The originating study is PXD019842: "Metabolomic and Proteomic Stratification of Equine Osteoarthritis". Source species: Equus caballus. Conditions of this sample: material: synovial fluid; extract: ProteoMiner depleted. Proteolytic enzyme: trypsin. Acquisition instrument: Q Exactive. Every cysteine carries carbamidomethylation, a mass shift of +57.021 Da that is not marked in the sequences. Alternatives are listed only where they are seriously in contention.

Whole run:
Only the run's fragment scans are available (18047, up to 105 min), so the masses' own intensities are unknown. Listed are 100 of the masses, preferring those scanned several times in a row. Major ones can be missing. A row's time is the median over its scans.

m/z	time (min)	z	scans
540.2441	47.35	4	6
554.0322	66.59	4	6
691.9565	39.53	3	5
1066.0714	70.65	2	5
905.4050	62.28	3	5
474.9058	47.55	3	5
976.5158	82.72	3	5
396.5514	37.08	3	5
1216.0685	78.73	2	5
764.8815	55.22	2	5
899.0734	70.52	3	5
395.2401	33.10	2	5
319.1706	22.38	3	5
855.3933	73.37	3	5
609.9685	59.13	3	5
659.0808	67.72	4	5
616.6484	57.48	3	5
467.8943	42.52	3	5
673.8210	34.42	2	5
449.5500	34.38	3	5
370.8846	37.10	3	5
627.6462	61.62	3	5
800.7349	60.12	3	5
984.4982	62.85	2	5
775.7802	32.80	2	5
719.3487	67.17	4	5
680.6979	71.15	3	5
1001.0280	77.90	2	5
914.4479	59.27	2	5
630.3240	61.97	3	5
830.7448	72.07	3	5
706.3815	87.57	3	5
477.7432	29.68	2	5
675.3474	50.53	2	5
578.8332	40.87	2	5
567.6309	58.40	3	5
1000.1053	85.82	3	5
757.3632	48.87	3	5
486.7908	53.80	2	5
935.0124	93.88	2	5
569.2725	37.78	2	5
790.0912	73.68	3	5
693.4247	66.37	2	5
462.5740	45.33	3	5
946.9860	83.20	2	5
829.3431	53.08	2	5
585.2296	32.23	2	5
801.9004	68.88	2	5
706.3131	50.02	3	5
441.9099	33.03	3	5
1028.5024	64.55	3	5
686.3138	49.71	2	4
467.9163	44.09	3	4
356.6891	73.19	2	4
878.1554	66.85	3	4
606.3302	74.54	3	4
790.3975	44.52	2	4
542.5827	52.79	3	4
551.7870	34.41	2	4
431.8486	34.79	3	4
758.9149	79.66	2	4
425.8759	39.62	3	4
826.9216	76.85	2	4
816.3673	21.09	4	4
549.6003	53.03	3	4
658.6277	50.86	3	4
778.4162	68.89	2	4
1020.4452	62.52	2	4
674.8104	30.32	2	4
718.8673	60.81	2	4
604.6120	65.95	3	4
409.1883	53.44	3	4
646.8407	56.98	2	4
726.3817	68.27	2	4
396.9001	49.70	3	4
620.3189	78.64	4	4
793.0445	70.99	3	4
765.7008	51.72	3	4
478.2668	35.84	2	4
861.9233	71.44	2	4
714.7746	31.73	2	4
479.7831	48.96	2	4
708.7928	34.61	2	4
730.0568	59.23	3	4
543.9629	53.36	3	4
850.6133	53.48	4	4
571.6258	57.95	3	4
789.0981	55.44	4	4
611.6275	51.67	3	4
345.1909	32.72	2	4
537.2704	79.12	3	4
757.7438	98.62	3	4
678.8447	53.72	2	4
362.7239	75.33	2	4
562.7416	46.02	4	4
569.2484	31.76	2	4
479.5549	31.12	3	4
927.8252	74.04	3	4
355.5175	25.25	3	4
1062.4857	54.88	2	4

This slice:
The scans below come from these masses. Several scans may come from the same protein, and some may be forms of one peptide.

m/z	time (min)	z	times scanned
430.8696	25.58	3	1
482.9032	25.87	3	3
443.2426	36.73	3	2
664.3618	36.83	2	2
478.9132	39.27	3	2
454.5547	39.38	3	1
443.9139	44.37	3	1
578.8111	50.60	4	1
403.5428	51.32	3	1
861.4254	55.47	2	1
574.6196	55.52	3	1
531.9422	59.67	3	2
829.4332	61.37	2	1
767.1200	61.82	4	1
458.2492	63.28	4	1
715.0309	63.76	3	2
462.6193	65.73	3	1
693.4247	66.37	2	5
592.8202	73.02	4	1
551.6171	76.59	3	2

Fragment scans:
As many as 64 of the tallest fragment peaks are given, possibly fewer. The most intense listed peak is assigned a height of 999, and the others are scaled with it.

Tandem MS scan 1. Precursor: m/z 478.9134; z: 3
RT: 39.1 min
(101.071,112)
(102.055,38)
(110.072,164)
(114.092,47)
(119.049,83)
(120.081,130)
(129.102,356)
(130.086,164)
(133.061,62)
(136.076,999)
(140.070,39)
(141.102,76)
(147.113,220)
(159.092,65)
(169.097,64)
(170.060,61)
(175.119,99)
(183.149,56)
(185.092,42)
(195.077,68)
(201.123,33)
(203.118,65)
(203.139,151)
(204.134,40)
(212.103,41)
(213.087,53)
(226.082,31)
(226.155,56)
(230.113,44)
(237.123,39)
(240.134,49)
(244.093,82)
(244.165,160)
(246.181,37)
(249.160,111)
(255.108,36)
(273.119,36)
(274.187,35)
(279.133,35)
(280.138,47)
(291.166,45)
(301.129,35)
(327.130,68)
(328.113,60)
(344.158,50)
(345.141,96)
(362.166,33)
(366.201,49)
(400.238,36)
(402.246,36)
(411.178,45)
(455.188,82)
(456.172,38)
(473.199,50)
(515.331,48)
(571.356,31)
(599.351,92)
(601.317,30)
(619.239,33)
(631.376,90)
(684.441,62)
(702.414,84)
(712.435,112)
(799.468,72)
What each peak is: {"y1": 147.113, "y2": 246.181, "y6": 631.376, "y7": 702.414, "y8": 799.468, "y8^2+": 400.238, "b2": 230.113, "b3": 345.141, "b4": 473.199, "y1-H2O": 129.102, "y1-NH3": 130.086, "b2-H2O": 212.103, "b2-NH3": 213.087, "b3-H2O": 327.130, "b3-NH3": 328.113, "b4-H2O": 455.188, "b4-NH3": 456.172, "b5-NH3": 619.239, "a1": 101.071, "int. PA-CO": 141.102, "int. PA": 169.097, "int. SL": 201.123, "int. PAA": 240.134, "int. DQ": 244.093, "int. ANS-H2O": 255.108, "int. ANS": 273.119, "int. AANS": 344.158, "Y immonium": 136.076}
Assignment: QTDQYPAANSLVK
Match confidence: 99%
Protein: Adiponectin B (ADIB, A0A3B0ITF5)

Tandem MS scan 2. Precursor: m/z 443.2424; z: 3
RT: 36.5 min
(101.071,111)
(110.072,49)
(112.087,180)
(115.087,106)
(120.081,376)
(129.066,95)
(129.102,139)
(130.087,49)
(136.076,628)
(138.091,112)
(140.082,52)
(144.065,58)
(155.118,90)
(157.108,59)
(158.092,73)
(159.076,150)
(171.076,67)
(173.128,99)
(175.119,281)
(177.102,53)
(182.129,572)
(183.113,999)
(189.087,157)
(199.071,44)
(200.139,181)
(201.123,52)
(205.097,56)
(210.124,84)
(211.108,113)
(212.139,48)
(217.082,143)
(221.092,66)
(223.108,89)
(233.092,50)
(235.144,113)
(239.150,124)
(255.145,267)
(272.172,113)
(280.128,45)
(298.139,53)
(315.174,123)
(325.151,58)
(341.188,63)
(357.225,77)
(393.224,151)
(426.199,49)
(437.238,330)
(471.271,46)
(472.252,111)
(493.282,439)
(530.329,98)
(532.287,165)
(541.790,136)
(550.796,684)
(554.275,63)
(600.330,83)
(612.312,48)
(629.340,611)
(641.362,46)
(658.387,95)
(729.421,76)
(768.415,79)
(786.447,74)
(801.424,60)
What each peak is: {"y1": 175.119, "y2": 272.172, "y4": 532.287, "y5": 629.340, "y5^2+": 315.174, "y6^2+": 393.224, "y8^2+": 493.282, "y9^2+": 550.796, "y10^2+": 600.330, "y1-H2O": 157.108, "y1-NH3": 158.092, "y2-NH3": 255.145, "y5-NH3": 612.312, "y6-NH3": 768.415, "y9-H2O^2+": 541.790, "b2-H2O": 210.124, "b2-NH3": 211.108, "b3-H2O": 325.151, "b4-H2O": 426.199, "b6-H2O^2+": 341.188, "a1": 101.071, "a2": 200.139, "parent-H2O^3+": 437.238, "int. TV-CO": 173.128, "int. TV-H2O": 183.113, "int. DT-CO": 189.087, "int. DT-H2O": 199.071, "int. TV": 201.123, "int. DT": 217.082, "int. TVR": 357.225, "int. DTVR": 472.252, "R-NH3 immonium": 112.087, "Y immonium": 136.076}
Assignment: QVDTVRPPYPR
Match confidence: 99%
Protein: Vitronectin (VTN, F6V881)

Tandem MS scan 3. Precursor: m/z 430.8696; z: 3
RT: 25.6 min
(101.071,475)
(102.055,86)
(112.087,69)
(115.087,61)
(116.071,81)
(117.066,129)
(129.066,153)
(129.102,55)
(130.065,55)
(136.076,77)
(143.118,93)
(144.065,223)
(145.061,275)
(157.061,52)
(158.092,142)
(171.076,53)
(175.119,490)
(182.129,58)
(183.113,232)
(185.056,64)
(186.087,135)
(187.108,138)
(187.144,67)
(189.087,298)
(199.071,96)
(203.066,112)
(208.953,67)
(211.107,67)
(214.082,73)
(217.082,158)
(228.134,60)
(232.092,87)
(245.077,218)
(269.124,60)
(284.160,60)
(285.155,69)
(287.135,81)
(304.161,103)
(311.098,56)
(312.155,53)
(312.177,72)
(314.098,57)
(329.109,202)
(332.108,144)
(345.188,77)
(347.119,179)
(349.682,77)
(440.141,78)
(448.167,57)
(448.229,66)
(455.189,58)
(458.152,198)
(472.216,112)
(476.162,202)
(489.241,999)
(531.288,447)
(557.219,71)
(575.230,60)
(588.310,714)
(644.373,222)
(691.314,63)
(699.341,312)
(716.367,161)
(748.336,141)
What each peak is: {"y1": 175.119, "y2": 304.161, "y4": 489.241, "y5": 588.310, "y6": 716.367, "b2": 145.061, "b3": 232.092, "b4": 347.119, "b5": 476.162, "b6": 575.230, "y1-NH3": 158.092, "y2-NH3": 287.135, "y4-NH3": 472.216, "y6-NH3": 699.341, "y6-H2O^2+": 349.682, "b3-H2O": 214.082, "b4-H2O": 329.109, "b5-H2O": 458.152, "b6-H2O": 557.219, "a2": 117.066, "a5": 448.167, "int. SD-H2O": 185.056, "int. GQ": 186.087, "int. SD": 203.066, "int. DE-CO": 217.082, "int. VQ": 228.134, "int. DE": 245.077, "int. QVG": 285.155, "int. SDE-H2O": 314.098, "int. SDE": 332.108, "Q immonium": 101.071, "E immonium": 102.055, "R-NH3 immonium": 112.087}
Assignment: SGSDEVQVGQER
Match confidence: 99%
Protein: Complement C3 (C3, A0A9L0RG95)

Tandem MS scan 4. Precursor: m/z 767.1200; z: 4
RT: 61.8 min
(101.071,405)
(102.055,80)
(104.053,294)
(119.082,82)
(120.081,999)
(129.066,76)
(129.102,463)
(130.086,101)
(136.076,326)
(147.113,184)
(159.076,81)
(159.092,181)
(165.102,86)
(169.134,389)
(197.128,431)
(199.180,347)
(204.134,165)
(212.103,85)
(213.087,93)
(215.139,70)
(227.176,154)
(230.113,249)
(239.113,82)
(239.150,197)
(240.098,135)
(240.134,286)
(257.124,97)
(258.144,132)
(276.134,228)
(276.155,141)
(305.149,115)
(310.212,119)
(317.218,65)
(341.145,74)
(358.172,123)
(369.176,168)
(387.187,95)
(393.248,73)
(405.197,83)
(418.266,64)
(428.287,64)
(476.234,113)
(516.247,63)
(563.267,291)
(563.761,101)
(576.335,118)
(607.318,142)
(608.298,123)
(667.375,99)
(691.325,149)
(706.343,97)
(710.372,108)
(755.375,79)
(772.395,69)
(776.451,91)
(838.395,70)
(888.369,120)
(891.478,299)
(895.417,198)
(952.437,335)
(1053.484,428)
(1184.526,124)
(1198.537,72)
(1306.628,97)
What each peak is: {"y1": 147.113, "y2": 276.155, "y3": 405.197, "y4": 476.234, "y5": 563.267, "y6": 691.325, "y7": 838.395, "y8": 895.417, "y9": 952.437, "y10": 1053.484, "y11": 1184.526, "b7": 772.395, "b13^2+": 706.343, "y1-H2O": 129.102, "y1-NH3": 130.086, "y2-H2O": 258.144, "y3-H2O": 387.187, "b2-H2O": 239.150, "b2-NH3": 240.134, "b2-H2O^2+": 120.081, "b6-H2O": 607.318, "b7-NH3": 755.375, "b10-H2O^2+": 563.761, "b11-NH3": 1198.537, "a1": 101.071, "int. TG": 159.076, "int. PV-CO": 169.134, "int. PV": 197.128, "int. TQ-H2O": 212.103, "int. PD": 213.087, "int. IT": 215.139, "int. TQ": 230.113, "int. QQ": 257.124, "int. FQ": 276.134, "int. PVI": 310.212, "int. TQQ": 358.172, "int. PDGV": 369.176, "int. PDGVF": 516.247, "int. PVITQQ": 667.375, "E immonium": 102.055, "M immonium": 104.053}
Assignment: QKPDGVFQEDAPVITQQMTGGFQSAEEK
Match confidence: 99%
Protein: a variant or close relative of Complement C3 (C3, A0A9L0RG95)
Probably co-isolated: LLDNWDSLGTTLGK/2 at m/z 766.90, with y2 204.134, b2 227.176, y3 317.218, y4 418.266, y6 576.335, y8 776.451, y9 891.478, y12 1306.628

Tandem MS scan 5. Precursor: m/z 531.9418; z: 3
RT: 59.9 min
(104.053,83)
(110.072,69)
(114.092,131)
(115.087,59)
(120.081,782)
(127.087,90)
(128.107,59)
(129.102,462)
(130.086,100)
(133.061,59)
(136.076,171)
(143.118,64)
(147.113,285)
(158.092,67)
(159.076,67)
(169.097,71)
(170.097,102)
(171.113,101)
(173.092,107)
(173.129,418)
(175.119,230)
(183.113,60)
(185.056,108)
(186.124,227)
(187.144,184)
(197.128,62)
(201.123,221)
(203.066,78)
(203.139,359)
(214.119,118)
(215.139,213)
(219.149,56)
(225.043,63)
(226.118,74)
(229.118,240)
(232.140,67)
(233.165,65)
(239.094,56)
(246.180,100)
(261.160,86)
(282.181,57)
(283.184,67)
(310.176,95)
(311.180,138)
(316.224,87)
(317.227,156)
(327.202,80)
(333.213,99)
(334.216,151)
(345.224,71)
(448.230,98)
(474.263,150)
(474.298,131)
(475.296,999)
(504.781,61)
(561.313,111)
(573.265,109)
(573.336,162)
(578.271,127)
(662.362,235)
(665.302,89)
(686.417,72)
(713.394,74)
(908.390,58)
What each peak is: {"y1": 175.119, "y2": 232.140, "y6": 578.271, "y7": 665.302, "y9": 908.390, "b2": 214.119, "b3": 327.202, "b5": 573.336, "b6": 686.417, "y1-NH3": 158.092, "b3-NH3": 310.176, "a2": 186.124, "M immonium": 104.053, "F immonium": 120.081}
Assignment: NVIFVIDQSGSMAGR
Match confidence: 99%
Protein: Inter-alpha-trypsin inhibitor heavy chain 4 (ITIH4, A0A3Q2H3F6)

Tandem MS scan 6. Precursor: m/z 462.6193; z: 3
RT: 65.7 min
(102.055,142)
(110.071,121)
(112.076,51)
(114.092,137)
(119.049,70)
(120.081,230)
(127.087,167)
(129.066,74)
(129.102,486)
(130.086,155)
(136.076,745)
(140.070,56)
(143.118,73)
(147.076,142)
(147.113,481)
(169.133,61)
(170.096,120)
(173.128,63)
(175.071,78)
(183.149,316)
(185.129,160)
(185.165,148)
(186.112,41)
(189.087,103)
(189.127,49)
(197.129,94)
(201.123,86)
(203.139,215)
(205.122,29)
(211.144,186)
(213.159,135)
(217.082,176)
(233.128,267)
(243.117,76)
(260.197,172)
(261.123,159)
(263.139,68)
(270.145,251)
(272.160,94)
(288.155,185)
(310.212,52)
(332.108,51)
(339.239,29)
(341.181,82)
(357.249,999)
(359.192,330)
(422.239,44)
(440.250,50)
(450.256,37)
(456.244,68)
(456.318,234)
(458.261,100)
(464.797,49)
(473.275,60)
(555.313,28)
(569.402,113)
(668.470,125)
What each peak is: {"y1": 147.113, "y2": 260.197, "y3": 357.249, "y4": 456.318, "y5": 569.402, "y6": 668.470, "y8^2+": 464.797, "b2": 175.071, "b3": 288.155, "b4": 359.192, "b5": 458.261, "b6": 555.313, "y1-H2O": 129.102, "y1-NH3": 130.086, "y3-H2O": 339.239, "b3-H2O": 270.145, "b4-H2O": 341.181, "b5-H2O": 440.250, "a2": 147.076, "int. VP-CO": 169.133, "int. SL-CO": 173.128, "int. PL-CO": 183.149, "int. LA": 185.129, "int. VI-CO": 185.165, "int. VP": 197.129, "int. SL": 201.123, "int. PL": 211.144, "int. VI": 213.159, "int. PY-CO": 233.128, "int. PY": 261.123, "int. YV": 263.139, "int. SLA": 272.160, "int. IVP": 310.212, "int. PYVI": 473.275, "Y immonium": 136.076}
Assignment: SSLAVPYVIVPLK
Match confidence: 99%
Protein: Complement C3 (C3, A0A9L0RG95)

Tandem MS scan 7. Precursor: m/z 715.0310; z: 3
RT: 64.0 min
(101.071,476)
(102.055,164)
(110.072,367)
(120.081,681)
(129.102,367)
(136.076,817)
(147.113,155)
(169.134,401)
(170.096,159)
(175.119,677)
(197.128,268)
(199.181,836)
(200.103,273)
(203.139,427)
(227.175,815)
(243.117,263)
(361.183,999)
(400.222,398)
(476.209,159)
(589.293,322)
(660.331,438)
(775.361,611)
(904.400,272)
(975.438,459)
What each peak is: {"y1": 175.119, "y3": 361.183, "y4": 476.209, "y5": 589.293, "y6": 660.331, "y7": 775.361, "y8": 904.400, "y9": 975.438, "b2": 227.175, "a2": 199.181, "int. PV-CO": 169.134, "int. PV": 197.128, "int. AQ": 200.103, "int. LQGT": 400.222, "Q immonium": 101.071, "E immonium": 102.055}
Assignment: ILLQGTPVAQM[+15.9949]AEDAIDGER
Match confidence: 90%
Protein: Complement C3 (C3, A0A9L0RG95)

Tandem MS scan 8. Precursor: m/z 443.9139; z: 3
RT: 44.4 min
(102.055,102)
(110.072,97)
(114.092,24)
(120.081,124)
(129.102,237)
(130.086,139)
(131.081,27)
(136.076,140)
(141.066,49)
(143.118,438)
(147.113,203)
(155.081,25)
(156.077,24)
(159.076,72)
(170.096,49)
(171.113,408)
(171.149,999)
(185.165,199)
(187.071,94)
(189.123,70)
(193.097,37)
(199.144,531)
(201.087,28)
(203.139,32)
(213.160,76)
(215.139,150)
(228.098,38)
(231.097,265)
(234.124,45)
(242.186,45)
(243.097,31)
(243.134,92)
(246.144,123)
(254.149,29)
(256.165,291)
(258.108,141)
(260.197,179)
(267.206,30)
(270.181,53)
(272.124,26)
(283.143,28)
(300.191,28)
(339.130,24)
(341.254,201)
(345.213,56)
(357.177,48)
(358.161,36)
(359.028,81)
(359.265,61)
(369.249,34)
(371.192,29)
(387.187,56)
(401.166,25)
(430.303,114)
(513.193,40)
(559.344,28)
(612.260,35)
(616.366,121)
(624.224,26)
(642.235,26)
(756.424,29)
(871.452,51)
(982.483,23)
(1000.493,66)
What each peak is: {"y1": 147.113, "y2": 260.197, "y3": 359.265, "y4": 430.303, "y5": 559.344, "y6": 616.366, "b2": 199.144, "y1-H2O": 129.102, "y1-NH3": 130.086, "y2-H2O": 242.186, "y3-H2O": 341.254, "y8-H2O": 756.424, "y9-H2O": 871.452, "y10-H2O": 1000.493, "a2": 171.149, "int. GEA": 258.108, "int. GEAV": 357.177, "int. IED": 358.161, "E immonium": 102.055}
Assignment: VVIEDGTGEAVLK
Match confidence: 99%
Protein: Complement C3 (C3, A0A9L0RG95)

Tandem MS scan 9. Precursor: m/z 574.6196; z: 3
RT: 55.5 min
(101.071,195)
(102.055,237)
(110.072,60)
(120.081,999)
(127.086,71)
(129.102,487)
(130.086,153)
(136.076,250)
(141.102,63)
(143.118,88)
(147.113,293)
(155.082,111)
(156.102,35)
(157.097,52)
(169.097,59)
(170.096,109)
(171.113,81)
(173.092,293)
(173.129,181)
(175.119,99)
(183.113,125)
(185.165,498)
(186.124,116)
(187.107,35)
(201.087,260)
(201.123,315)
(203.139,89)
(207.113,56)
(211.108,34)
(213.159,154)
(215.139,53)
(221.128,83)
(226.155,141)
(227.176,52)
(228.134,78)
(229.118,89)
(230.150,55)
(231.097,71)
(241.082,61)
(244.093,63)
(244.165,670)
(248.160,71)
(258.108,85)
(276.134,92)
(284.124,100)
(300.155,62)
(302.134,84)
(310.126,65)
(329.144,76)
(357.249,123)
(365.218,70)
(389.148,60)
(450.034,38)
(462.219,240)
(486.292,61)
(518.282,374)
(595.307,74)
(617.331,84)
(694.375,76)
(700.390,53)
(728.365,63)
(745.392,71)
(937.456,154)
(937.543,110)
What each peak is: {"y1": 147.113, "y2": 244.165, "y3": 357.249, "y4": 486.292, "y5": 617.331, "y6": 745.392, "b2": 201.087, "b3": 302.134, "y1-H2O": 129.102, "y1-NH3": 130.086, "y2-H2O": 226.155, "y6-NH3": 728.365, "b3-H2O": 284.124, "a2": 173.092, "int. QEA": 329.144, "int. QME": 389.148, "Q immonium": 101.071, "E immonium": 102.055, "F immonium": 120.081}
Assignment: AETVQEATFQMELPK
Match confidence: 99%
Protein: Inter-alpha-trypsin inhibitor heavy chain 4 (ITIH4, A0A3Q2H3F6)

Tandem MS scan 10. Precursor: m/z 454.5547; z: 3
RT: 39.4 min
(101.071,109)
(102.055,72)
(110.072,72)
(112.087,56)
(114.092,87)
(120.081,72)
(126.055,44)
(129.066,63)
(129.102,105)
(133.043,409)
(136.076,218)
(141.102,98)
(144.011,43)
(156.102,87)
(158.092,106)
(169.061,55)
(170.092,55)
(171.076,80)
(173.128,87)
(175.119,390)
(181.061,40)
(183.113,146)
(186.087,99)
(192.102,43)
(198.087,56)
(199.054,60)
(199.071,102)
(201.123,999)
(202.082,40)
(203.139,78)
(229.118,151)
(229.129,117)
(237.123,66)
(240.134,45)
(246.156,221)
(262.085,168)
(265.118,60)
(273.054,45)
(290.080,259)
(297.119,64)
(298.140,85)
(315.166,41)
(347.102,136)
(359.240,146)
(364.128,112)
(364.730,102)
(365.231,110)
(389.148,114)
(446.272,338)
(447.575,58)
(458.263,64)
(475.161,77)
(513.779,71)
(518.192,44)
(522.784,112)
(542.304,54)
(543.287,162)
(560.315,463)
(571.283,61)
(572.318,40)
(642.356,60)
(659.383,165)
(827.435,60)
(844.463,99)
What each peak is: {"y1": 175.119, "y2": 246.156, "y3": 359.240, "y4": 446.272, "y5": 560.315, "y6": 659.383, "y8": 844.463, "b2": 229.118, "b3": 389.148, "b4": 518.192, "y1-NH3": 158.092, "y2-NH3": 229.129, "y5-H2O": 542.304, "y5-NH3": 543.287, "y6-NH3": 642.356, "y8-NH3": 827.435, "a2": 201.123, "int. GQ": 186.087, "int. NS": 202.082, "int. CE-CO": 262.085, "int. CE": 290.080, "int. NSL": 315.166, "int. CEG": 347.102, "int. CEGQ": 475.161, "Q immonium": 101.071, "E immonium": 102.055, "R-NH3 immonium": 112.087, "C(cam) immonium": 133.043}
Assignment: DICEGQVNSLAR
Match confidence: 99%
Protein: Complement C3 (C3, A0A9L0RG95)

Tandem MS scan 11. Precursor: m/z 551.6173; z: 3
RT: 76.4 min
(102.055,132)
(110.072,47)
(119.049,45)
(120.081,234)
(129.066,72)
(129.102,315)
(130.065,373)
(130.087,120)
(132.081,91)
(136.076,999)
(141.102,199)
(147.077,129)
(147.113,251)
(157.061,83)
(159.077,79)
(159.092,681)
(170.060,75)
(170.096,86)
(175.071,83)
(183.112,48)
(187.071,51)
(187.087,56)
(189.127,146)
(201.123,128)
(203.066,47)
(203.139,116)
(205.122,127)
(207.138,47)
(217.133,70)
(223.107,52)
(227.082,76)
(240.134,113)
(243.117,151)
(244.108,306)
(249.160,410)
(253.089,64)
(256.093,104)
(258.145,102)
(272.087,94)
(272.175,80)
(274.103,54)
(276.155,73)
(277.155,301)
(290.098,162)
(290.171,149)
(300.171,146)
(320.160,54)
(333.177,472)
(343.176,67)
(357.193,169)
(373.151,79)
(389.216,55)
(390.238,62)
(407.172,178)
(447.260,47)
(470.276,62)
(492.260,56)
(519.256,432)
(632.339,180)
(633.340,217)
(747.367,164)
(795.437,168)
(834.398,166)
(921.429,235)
What each peak is: {"y1": 147.113, "y2": 276.155, "y3": 333.177, "y4": 519.256, "y5": 632.339, "y6": 747.367, "y7": 834.398, "y8": 921.429, "b2": 277.155, "b3": 390.238, "b5": 633.340, "y1-H2O": 129.102, "y1-NH3": 130.087, "y2-H2O": 258.145, "a2": 249.160, "int. SS-CO": 147.077, "int. SS-H2O": 157.061, "int. GE-CO": 159.077, "int. SS": 175.071, "int. GE": 187.071, "int. SD": 203.066, "int. WG": 244.108, "int. SSD-H2O": 272.087, "int. IW-CO": 272.175, "int. SSD": 290.098, "int. IW": 300.171, "int. WGV": 343.176, "int. IWG": 357.193, "int. WGE": 373.151, "int. LIWG": 470.276, "E immonium": 102.055, "Y immonium": 136.076, "W immonium": 159.092}
Assignment: YLIWGVSSDLWGEK
Match confidence: 99%
Protein: Complement C3 (C3, A0A9L0RG95)

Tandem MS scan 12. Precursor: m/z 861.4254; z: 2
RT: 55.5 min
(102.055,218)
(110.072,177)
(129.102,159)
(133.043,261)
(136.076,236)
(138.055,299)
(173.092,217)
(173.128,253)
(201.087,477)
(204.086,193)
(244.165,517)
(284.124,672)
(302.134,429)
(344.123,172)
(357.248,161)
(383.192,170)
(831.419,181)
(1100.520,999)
Same neutral mass as scan 9, in a different charge state and at about the same time. Recurring here: that scan's b2, b3, y2 and y3.
What each peak is: {"y2": 244.165, "y3": 357.248, "b2": 201.087, "b3": 302.134, "y1-H2O": 129.102, "b3-H2O": 284.124, "b4-H2O": 383.192, "a2": 173.092, "E immonium": 102.055}
Assignment: AETVQEATFQMELPK
Match confidence: 90%
Protein: Inter-alpha-trypsin inhibitor heavy chain 4 (ITIH4, A0A3Q2H3F6)

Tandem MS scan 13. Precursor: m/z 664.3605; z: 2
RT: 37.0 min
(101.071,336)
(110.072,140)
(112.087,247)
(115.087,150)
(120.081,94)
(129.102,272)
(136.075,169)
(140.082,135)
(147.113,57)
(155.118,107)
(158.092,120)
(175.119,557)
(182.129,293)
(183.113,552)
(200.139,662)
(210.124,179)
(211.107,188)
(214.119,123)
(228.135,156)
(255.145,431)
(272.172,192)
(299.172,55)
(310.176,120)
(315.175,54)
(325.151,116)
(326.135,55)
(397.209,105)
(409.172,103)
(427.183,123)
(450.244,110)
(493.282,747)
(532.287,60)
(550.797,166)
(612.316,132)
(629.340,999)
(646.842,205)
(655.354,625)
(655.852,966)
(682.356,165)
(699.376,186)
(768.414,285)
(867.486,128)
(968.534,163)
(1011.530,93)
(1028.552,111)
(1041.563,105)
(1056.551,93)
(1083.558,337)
Same neutral mass as scan 2, in a different charge state and at about the same time. The peaks in common include that scan's y1, y2, y4, y5, y5^2+, y8^2+ and y9^2+.
What each peak is: {"y1": 175.119, "y2": 272.172, "y4": 532.287, "y5": 629.340, "y5^2+": 315.175, "y8^2+": 493.282, "y9^2+": 550.797, "b2": 228.135, "b6": 699.376, "b9": 1056.551, "y1-NH3": 158.092, "y2-NH3": 255.145, "y5-NH3": 612.316, "y6-NH3": 768.414, "y7-NH3": 867.486, "y8-NH3": 968.534, "y9-NH3": 1083.558, "b2-H2O": 210.124, "b2-NH3": 211.107, "b3-H2O": 325.151, "b3-NH3": 326.135, "b4-NH3": 427.183, "b6-NH3": 682.356, "a1": 101.071, "a2": 200.139, "a9": 1028.552, "parent-H2O^2+": 655.354, "parent-NH3^2+": 655.852, "R-NH3 immonium": 112.087, "Y immonium": 136.075}
Assignment: QVDTVRPPYPR
Match confidence: 99%
Protein: Vitronectin (VTN, F6V881)

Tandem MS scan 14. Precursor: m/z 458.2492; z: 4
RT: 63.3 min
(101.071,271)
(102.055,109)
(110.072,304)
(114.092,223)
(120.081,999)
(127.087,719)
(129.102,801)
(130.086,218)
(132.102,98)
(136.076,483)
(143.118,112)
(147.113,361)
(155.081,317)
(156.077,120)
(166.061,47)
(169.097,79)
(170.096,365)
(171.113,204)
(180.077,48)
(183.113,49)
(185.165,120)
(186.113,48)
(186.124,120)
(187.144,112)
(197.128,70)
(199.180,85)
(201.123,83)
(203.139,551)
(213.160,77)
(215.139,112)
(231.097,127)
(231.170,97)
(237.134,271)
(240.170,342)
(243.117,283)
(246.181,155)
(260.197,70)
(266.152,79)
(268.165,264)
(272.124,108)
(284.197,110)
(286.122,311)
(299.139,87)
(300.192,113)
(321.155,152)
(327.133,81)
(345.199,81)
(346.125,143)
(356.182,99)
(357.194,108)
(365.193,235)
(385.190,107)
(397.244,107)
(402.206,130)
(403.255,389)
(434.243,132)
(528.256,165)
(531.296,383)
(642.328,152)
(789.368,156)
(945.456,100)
What each peak is: {"y1": 147.113, "y2": 246.181, "y4": 434.243, "y5": 531.296, "y5^2+": 266.152, "b2": 237.134, "b3": 365.193, "b4": 528.256, "b6": 789.368, "b8": 945.456, "y1-H2O": 129.102, "y1-NH3": 130.086, "y6-NH3": 642.328, "int. GLI": 284.197, "int. PGM": 286.122, "int. PGMV": 385.190, "Q immonium": 101.071, "H immonium": 110.072, "F immonium": 120.081, "Y immonium": 136.076}
Assignment: VHQYFNVGLIQPGMVK
Match confidence: 99%
Protein: Complement C3 (C3, A0A9L0RG95)

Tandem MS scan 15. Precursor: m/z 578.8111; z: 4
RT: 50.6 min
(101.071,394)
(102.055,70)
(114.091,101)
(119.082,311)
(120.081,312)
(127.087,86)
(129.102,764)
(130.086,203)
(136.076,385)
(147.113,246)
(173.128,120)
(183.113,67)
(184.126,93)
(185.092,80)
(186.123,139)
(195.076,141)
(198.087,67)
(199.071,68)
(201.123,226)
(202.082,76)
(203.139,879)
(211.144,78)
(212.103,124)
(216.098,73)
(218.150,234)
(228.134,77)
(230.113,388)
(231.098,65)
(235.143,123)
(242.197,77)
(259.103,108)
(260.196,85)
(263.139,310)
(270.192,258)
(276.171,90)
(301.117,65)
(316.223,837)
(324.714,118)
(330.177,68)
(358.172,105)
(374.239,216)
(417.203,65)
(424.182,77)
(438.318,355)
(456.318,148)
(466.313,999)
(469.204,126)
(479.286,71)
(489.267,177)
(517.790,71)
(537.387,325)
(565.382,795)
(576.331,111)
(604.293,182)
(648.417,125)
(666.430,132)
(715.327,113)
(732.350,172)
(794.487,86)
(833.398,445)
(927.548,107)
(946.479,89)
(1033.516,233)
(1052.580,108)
What each peak is: {"y1": 147.113, "y2": 218.150, "y4": 374.239, "y5": 489.267, "y6": 604.293, "y7": 732.350, "y8": 833.398, "y8^2+": 417.203, "y9": 946.479, "y10": 1033.516, "b2": 270.192, "b3^2+": 184.126, "b4": 466.313, "b5": 565.382, "b6": 666.430, "b7": 794.487, "b10": 1052.580, "b11^2+": 576.331, "y1-H2O": 129.102, "y1-NH3": 130.086, "y2-NH3": 201.123, "y7-NH3": 715.327, "b2-NH3^2+": 127.087, "b6-H2O": 648.417, "b6-H2O^2+": 324.714, "b10-H2O^2+": 517.790, "a2": 242.197, "a4": 438.318, "a5": 537.387, "int. QS-H2O": 198.087, "int. SN": 202.082, "int. IP": 211.144, "int. TQ-H2O": 212.103, "int. QS": 216.098, "int. VQ": 228.134, "int. TQ": 230.113, "int. GSN": 259.103, "int. GSNV": 358.172, "Q immonium": 101.071}
Assignment: RIPVVTQGSNVQSLTQDDGVAK
Match confidence: 99%
Protein: Complement C3 (C3, A0A9L0RG95)

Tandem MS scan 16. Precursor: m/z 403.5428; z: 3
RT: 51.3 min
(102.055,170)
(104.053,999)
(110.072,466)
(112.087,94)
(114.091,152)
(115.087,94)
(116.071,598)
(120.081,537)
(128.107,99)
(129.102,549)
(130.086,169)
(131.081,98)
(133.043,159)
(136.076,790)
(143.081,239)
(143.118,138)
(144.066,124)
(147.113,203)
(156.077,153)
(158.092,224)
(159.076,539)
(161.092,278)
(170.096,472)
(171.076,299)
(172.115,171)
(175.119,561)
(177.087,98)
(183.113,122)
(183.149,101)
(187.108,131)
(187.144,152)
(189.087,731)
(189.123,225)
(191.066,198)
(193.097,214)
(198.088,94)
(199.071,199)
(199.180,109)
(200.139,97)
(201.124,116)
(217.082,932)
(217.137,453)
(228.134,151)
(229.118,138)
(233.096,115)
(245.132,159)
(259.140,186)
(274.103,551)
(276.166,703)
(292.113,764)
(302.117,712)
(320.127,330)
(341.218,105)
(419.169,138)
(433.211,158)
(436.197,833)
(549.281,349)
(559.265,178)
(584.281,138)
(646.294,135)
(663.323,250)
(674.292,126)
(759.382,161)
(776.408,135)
What each peak is: {"y1": 175.119, "y2": 276.166, "y3": 436.197, "y4": 549.281, "y5": 663.323, "y6": 776.408, "b2": 189.087, "b3": 320.127, "b4": 433.211, "y1-NH3": 158.092, "y2-NH3": 259.140, "y3-NH3": 419.169, "y5-NH3": 646.294, "y6-NH3": 759.382, "b2-H2O": 171.076, "b3-H2O": 302.117, "a2": 161.092, "int. ILN": 341.218, "M immonium": 104.053, "R-NH3 immonium": 112.087, "C(cam) immonium": 133.043}
Assignment: STMILNLCTR
Match confidence: 99%
Protein: Complement C3 (C3, A0A9L0RG95)

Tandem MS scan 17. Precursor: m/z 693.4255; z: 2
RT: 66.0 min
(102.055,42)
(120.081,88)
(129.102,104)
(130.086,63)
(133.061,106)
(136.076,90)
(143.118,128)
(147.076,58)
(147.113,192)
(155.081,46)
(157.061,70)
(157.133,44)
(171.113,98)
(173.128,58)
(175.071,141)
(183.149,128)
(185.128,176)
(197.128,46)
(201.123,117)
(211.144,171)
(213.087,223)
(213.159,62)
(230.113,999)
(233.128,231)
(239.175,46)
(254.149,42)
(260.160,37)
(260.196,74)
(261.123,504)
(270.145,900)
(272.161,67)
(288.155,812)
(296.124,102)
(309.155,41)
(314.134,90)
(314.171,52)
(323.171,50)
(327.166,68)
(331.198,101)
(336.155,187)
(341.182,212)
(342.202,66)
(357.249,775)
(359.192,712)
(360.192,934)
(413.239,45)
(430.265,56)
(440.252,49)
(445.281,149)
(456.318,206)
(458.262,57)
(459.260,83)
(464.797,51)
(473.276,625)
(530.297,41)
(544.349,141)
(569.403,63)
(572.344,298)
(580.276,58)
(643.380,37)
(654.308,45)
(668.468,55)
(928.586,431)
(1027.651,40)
The same neutral mass as scan 6, at another charge and at about the same time. The peaks in common include scan 6's b5, y1, y2, y3, y4, y5, y6 and y8^2+.
What each peak is: {"y1": 147.113, "y2": 260.196, "y3": 357.249, "y4": 456.318, "y5": 569.403, "y6": 668.468, "y8": 928.586, "y8^2+": 464.797, "y9": 1027.651, "b2": 175.071, "b3": 288.155, "b4": 359.192, "b5": 458.262, "y1-H2O": 129.102, "y1-NH3": 130.086, "b2-H2O": 157.061, "b3-H2O": 270.145, "b4-H2O": 341.182, "b5-H2O": 440.252, "a2": 147.076, "a3": 260.160, "a4": 331.198, "a5": 430.265, "int. AV-CO": 143.118, "int. LA-CO": 157.133, "int. AV": 171.113, "int. SL-CO": 173.128, "int. PL-CO": 183.149, "int. LA": 185.128, "int. VP": 197.128, "int. SL": 201.123, "int. PL": 211.144, "int. VI": 213.159, "int. PY-CO": 233.128, "int. SLA-H2O": 254.149, "int. PY": 261.123, "int. SLA": 272.161, "int. VPY": 360.192, "int. VPYV": 459.260, "int. PYVI": 473.276, "int. PYVIV": 572.344, "Y immonium": 136.076}
Assignment: SSLAVPYVIVPLK
Match confidence: 99%
Protein: Complement C3 (C3, A0A9L0RG95)

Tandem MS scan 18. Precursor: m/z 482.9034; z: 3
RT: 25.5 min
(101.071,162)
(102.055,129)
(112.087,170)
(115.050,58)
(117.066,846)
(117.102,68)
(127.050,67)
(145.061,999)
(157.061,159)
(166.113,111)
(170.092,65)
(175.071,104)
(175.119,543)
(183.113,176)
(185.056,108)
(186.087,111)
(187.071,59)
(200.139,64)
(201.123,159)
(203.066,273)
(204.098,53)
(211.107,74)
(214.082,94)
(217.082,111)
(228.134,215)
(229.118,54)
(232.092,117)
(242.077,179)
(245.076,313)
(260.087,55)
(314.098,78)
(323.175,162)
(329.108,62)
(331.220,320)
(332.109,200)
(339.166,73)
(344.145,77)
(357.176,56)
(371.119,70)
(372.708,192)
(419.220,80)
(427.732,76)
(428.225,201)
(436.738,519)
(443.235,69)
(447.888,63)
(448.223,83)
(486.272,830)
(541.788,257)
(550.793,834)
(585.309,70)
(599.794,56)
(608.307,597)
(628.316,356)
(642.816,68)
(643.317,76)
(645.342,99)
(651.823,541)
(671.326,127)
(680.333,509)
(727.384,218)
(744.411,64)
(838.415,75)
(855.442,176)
Against scan 3, the neutral mass is about 156.10 Da heavier. The peaks in common include that scan's b2, b3 and y1. Shifted by that mass: scan 3's y4 to 645.342 (y5 here), y5 to 744.411 (y6 here).
What each peak is: {"y1": 175.119, "y2": 331.220, "y2^2+": 166.113, "y5": 645.342, "y5^2+": 323.175, "y6": 744.411, "y6^2+": 372.708, "y7^2+": 436.738, "y8^2+": 486.272, "y9^2+": 550.793, "y10^2+": 608.307, "y11^2+": 651.823, "y12^2+": 680.333, "b2": 145.061, "b3": 232.092, "y3-NH3": 443.235, "y5-NH3": 628.316, "y6-NH3": 727.384, "y7-NH3": 855.442, "y7-H2O^2+": 427.732, "y7-NH3^2+": 428.225, "y9-H2O^2+": 541.788, "y10-NH3^2+": 599.794, "y11-H2O^2+": 642.816, "y12-H2O^2+": 671.326, "b2-H2O": 127.050, "b3-H2O": 214.082, "b4-H2O": 329.108, "a2": 117.066, "a3": 204.098, "int. SD-CO": 175.071, "int. SD-H2O": 185.056, "int. GQ": 186.087, "int. VQ-CO": 200.139, "int. EV-CO": 201.123, "int. SD": 203.066, "int. EV-H2O": 211.107, "int. DE-CO": 217.082, "int. VQ": 228.134, "int. EV": 229.118, "int. GSD-H2O": 242.077, "int. DE": 245.076, "int. GSD": 260.087, "int. SDE-H2O": 314.098, "int. SDE": 332.109, "int. EVQ-H2O": 339.166, "int. DEV": 344.145, "int. EVQ": 357.176, "Q immonium": 101.071, "E immonium": 102.055, "R-NH3 immonium": 112.087, "y11-H2O^2+ isotope": 643.317}
Assignment: SGSDEVQVGQERR
Match confidence: 99%
Protein: Complement C3 (C3, A0A9L0RG95)

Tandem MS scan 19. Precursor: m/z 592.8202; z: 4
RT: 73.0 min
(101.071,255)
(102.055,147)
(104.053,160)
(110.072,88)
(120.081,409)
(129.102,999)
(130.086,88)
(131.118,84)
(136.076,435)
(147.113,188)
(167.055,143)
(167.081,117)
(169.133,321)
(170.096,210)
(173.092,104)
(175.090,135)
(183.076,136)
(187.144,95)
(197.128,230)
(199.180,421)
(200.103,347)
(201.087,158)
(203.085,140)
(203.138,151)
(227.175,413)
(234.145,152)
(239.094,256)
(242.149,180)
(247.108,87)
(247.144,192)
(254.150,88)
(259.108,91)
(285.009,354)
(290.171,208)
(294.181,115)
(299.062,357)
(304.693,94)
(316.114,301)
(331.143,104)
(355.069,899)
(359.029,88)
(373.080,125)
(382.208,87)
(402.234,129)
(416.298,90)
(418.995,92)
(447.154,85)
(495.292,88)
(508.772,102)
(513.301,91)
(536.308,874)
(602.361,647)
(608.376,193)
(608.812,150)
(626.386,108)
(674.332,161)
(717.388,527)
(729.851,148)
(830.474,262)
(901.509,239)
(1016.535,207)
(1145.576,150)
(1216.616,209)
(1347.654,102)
What each peak is: {"y1": 147.113, "y3": 416.298, "y5": 602.361, "y6": 717.388, "y7": 830.474, "y8": 901.509, "y9": 1016.535, "y9^2+": 508.772, "y10": 1145.576, "y11": 1216.616, "y11^2+": 608.812, "y12": 1347.654, "y12^2+": 674.332, "b2": 227.175, "b6": 626.386, "y1-H2O": 129.102, "y1-NH3": 130.086, "y13-NH3^2+": 729.851, "b6-H2O": 608.376, "a2": 199.180, "int. AED": 316.114, "int. AQM": 331.143, "int. MAED": 447.154, "Q immonium": 101.071, "E immonium": 102.055, "M immonium": 104.053}
Assignment: ILLQGTPVAQMAEDAIDGERLK
Match confidence: 99%
Protein: Complement C3 (C3, A0A9L0RG95)

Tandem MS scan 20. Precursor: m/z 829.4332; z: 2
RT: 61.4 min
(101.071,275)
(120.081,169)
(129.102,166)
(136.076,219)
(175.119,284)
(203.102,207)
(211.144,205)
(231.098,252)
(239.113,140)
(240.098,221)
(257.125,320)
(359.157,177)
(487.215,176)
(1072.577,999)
What each peak is: {"y1": 175.119, "y9": 1072.577, "b2": 231.098, "b3": 359.157, "b4": 487.215, "a2": 203.102, "int. PL": 211.144, "int. QQ": 257.125, "Q immonium": 101.071}
Assignment: TEQQVPLVLWSSDR
Match confidence: 90%
Protein: ATPase H+ transporting accessory protein 1 (ATP6AP1, F7DG10)

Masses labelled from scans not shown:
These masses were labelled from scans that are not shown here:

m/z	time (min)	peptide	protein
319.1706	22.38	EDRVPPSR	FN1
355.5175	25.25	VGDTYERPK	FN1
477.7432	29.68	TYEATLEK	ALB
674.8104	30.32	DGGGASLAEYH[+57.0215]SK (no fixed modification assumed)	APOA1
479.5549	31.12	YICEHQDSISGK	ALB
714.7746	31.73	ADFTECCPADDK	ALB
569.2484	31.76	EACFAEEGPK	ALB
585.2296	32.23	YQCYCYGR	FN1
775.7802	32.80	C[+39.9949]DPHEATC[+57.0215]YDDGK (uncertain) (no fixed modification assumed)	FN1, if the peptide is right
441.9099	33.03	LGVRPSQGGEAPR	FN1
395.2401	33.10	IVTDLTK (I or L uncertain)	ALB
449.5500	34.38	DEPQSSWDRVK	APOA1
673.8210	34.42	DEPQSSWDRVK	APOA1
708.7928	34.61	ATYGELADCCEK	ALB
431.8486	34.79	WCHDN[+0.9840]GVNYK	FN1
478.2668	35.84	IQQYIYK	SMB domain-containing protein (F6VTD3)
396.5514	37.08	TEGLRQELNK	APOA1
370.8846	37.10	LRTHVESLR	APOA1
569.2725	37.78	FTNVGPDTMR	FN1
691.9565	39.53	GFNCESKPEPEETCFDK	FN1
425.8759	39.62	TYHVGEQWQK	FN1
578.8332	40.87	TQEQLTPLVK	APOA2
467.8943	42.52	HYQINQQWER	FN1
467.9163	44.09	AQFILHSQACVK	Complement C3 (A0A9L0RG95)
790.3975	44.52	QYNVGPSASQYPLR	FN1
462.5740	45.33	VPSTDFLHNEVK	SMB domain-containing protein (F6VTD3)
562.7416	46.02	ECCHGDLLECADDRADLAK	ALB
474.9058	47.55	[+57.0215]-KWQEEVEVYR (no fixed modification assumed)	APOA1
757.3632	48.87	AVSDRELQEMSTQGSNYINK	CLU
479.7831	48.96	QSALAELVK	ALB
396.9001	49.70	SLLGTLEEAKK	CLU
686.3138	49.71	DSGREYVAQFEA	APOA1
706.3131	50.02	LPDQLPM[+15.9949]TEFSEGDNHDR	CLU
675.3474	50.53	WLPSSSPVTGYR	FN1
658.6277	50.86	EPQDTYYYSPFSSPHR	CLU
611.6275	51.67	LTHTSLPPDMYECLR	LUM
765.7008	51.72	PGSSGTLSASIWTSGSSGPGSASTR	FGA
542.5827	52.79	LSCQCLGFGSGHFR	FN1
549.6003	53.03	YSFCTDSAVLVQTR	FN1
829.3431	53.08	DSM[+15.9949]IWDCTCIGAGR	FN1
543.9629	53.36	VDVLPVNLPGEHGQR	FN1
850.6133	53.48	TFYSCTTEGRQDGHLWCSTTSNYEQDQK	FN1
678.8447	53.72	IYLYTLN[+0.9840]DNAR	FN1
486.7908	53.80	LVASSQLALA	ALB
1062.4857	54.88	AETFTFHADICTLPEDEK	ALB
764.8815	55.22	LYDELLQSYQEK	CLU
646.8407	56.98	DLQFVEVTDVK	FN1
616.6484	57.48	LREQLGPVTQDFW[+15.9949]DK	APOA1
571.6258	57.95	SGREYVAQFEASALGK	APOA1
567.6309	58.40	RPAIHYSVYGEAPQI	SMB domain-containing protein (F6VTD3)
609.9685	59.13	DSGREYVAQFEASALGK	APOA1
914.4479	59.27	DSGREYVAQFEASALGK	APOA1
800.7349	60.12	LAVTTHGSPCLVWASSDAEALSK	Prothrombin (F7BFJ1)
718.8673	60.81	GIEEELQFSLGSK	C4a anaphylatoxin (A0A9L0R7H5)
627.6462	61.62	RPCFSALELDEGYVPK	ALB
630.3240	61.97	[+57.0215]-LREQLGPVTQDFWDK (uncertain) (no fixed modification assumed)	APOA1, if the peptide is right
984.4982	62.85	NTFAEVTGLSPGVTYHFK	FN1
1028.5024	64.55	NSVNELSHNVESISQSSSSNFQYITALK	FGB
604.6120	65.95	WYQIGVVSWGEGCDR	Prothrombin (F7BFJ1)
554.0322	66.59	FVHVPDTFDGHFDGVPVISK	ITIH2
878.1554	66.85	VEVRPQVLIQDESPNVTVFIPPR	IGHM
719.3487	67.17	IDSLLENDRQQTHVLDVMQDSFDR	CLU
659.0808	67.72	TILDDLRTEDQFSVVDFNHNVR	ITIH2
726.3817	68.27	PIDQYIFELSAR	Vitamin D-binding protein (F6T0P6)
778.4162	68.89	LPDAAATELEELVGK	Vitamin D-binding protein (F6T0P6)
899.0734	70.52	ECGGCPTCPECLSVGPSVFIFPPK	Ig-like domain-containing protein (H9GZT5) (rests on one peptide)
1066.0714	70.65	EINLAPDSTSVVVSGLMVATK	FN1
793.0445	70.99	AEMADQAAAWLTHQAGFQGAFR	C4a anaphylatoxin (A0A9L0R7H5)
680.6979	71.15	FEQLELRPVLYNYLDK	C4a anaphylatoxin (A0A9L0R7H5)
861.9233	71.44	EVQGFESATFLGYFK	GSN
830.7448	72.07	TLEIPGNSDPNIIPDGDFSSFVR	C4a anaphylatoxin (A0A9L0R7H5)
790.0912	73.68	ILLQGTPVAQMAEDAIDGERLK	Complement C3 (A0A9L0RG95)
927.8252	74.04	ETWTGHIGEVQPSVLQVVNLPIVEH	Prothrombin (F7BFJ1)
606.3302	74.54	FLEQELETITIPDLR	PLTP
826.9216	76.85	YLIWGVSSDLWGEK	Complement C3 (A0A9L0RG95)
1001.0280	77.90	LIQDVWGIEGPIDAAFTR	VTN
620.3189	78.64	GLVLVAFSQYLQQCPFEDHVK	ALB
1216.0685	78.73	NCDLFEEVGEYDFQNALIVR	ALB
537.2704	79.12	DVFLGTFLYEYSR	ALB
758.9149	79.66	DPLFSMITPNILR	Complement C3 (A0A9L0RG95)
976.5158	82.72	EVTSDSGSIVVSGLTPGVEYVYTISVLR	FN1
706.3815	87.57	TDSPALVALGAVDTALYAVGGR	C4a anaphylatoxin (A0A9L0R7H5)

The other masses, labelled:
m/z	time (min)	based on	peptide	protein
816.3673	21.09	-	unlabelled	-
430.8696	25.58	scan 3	SGSDEVQVGQER	Complement C3 (A0A9L0RG95)
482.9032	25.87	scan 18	SGSDEVQVGQERR	Complement C3 (A0A9L0RG95)
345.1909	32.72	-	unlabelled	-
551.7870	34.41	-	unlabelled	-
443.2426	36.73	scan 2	QVDTVRPPYPR	VTN
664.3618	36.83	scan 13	QVDTVRPPYPR	VTN
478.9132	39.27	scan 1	QTDQYPAANSLVK	ADIB
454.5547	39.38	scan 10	DICEGQVNSLAR	Complement C3 (A0A9L0RG95)
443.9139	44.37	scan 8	VVIEDGTGEAVLK	Complement C3 (A0A9L0RG95)
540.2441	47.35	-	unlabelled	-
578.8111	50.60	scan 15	RIPVVTQGSNVQSLTQDDGVAK	Complement C3 (A0A9L0RG95)
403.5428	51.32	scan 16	STMILNLCTR	Complement C3 (A0A9L0RG95)
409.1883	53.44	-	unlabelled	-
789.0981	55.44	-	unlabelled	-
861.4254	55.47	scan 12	AETVQEATFQMELPK	ITIH4
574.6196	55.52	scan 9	AETVQEATFQMELPK	ITIH4
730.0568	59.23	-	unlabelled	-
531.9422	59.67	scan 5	NVIFVIDQSGSMAGR	ITIH4
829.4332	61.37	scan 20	TEQQVPLVLWSSDR	ATP6AP1
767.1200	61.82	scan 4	QKPDGVFQEDAPVITQQMTGGFQSAEEK	a variant or close relative of Complement C3 (A0A9L0RG95)
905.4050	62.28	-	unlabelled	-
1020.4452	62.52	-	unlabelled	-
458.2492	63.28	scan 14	VHQYFNVGLIQPGMVK	Complement C3 (A0A9L0RG95)
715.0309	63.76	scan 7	ILLQGTPVAQM[+15.9949]AEDAIDGER	Complement C3 (A0A9L0RG95)
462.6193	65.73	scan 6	SSLAVPYVIVPLK	Complement C3 (A0A9L0RG95)
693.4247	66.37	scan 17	SSLAVPYVIVPLK	Complement C3 (A0A9L0RG95)
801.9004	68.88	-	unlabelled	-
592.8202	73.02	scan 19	ILLQGTPVAQMAEDAIDGERLK	Complement C3 (A0A9L0RG95)
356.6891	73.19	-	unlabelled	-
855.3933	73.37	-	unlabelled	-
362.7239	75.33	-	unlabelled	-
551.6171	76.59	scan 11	YLIWGVSSDLWGEK	Complement C3 (A0A9L0RG95)
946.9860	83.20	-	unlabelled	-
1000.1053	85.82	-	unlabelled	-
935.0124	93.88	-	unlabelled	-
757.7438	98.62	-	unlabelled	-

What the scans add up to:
- Scans 3, 4, 6, 7, 8, 10, 11, 14, 15, 16, 17, 18 and 19: 12 peptides of Complement C3 (C3, A0A9L0RG95) or of its close relatives.
- Scans 5, 9 and 12: 2 peptides of Inter-alpha-trypsin inhibitor heavy chain 4 (ITIH4, A0A3Q2H3F6). These scans cover residues 137-151 and 350-364 of its 984 residues.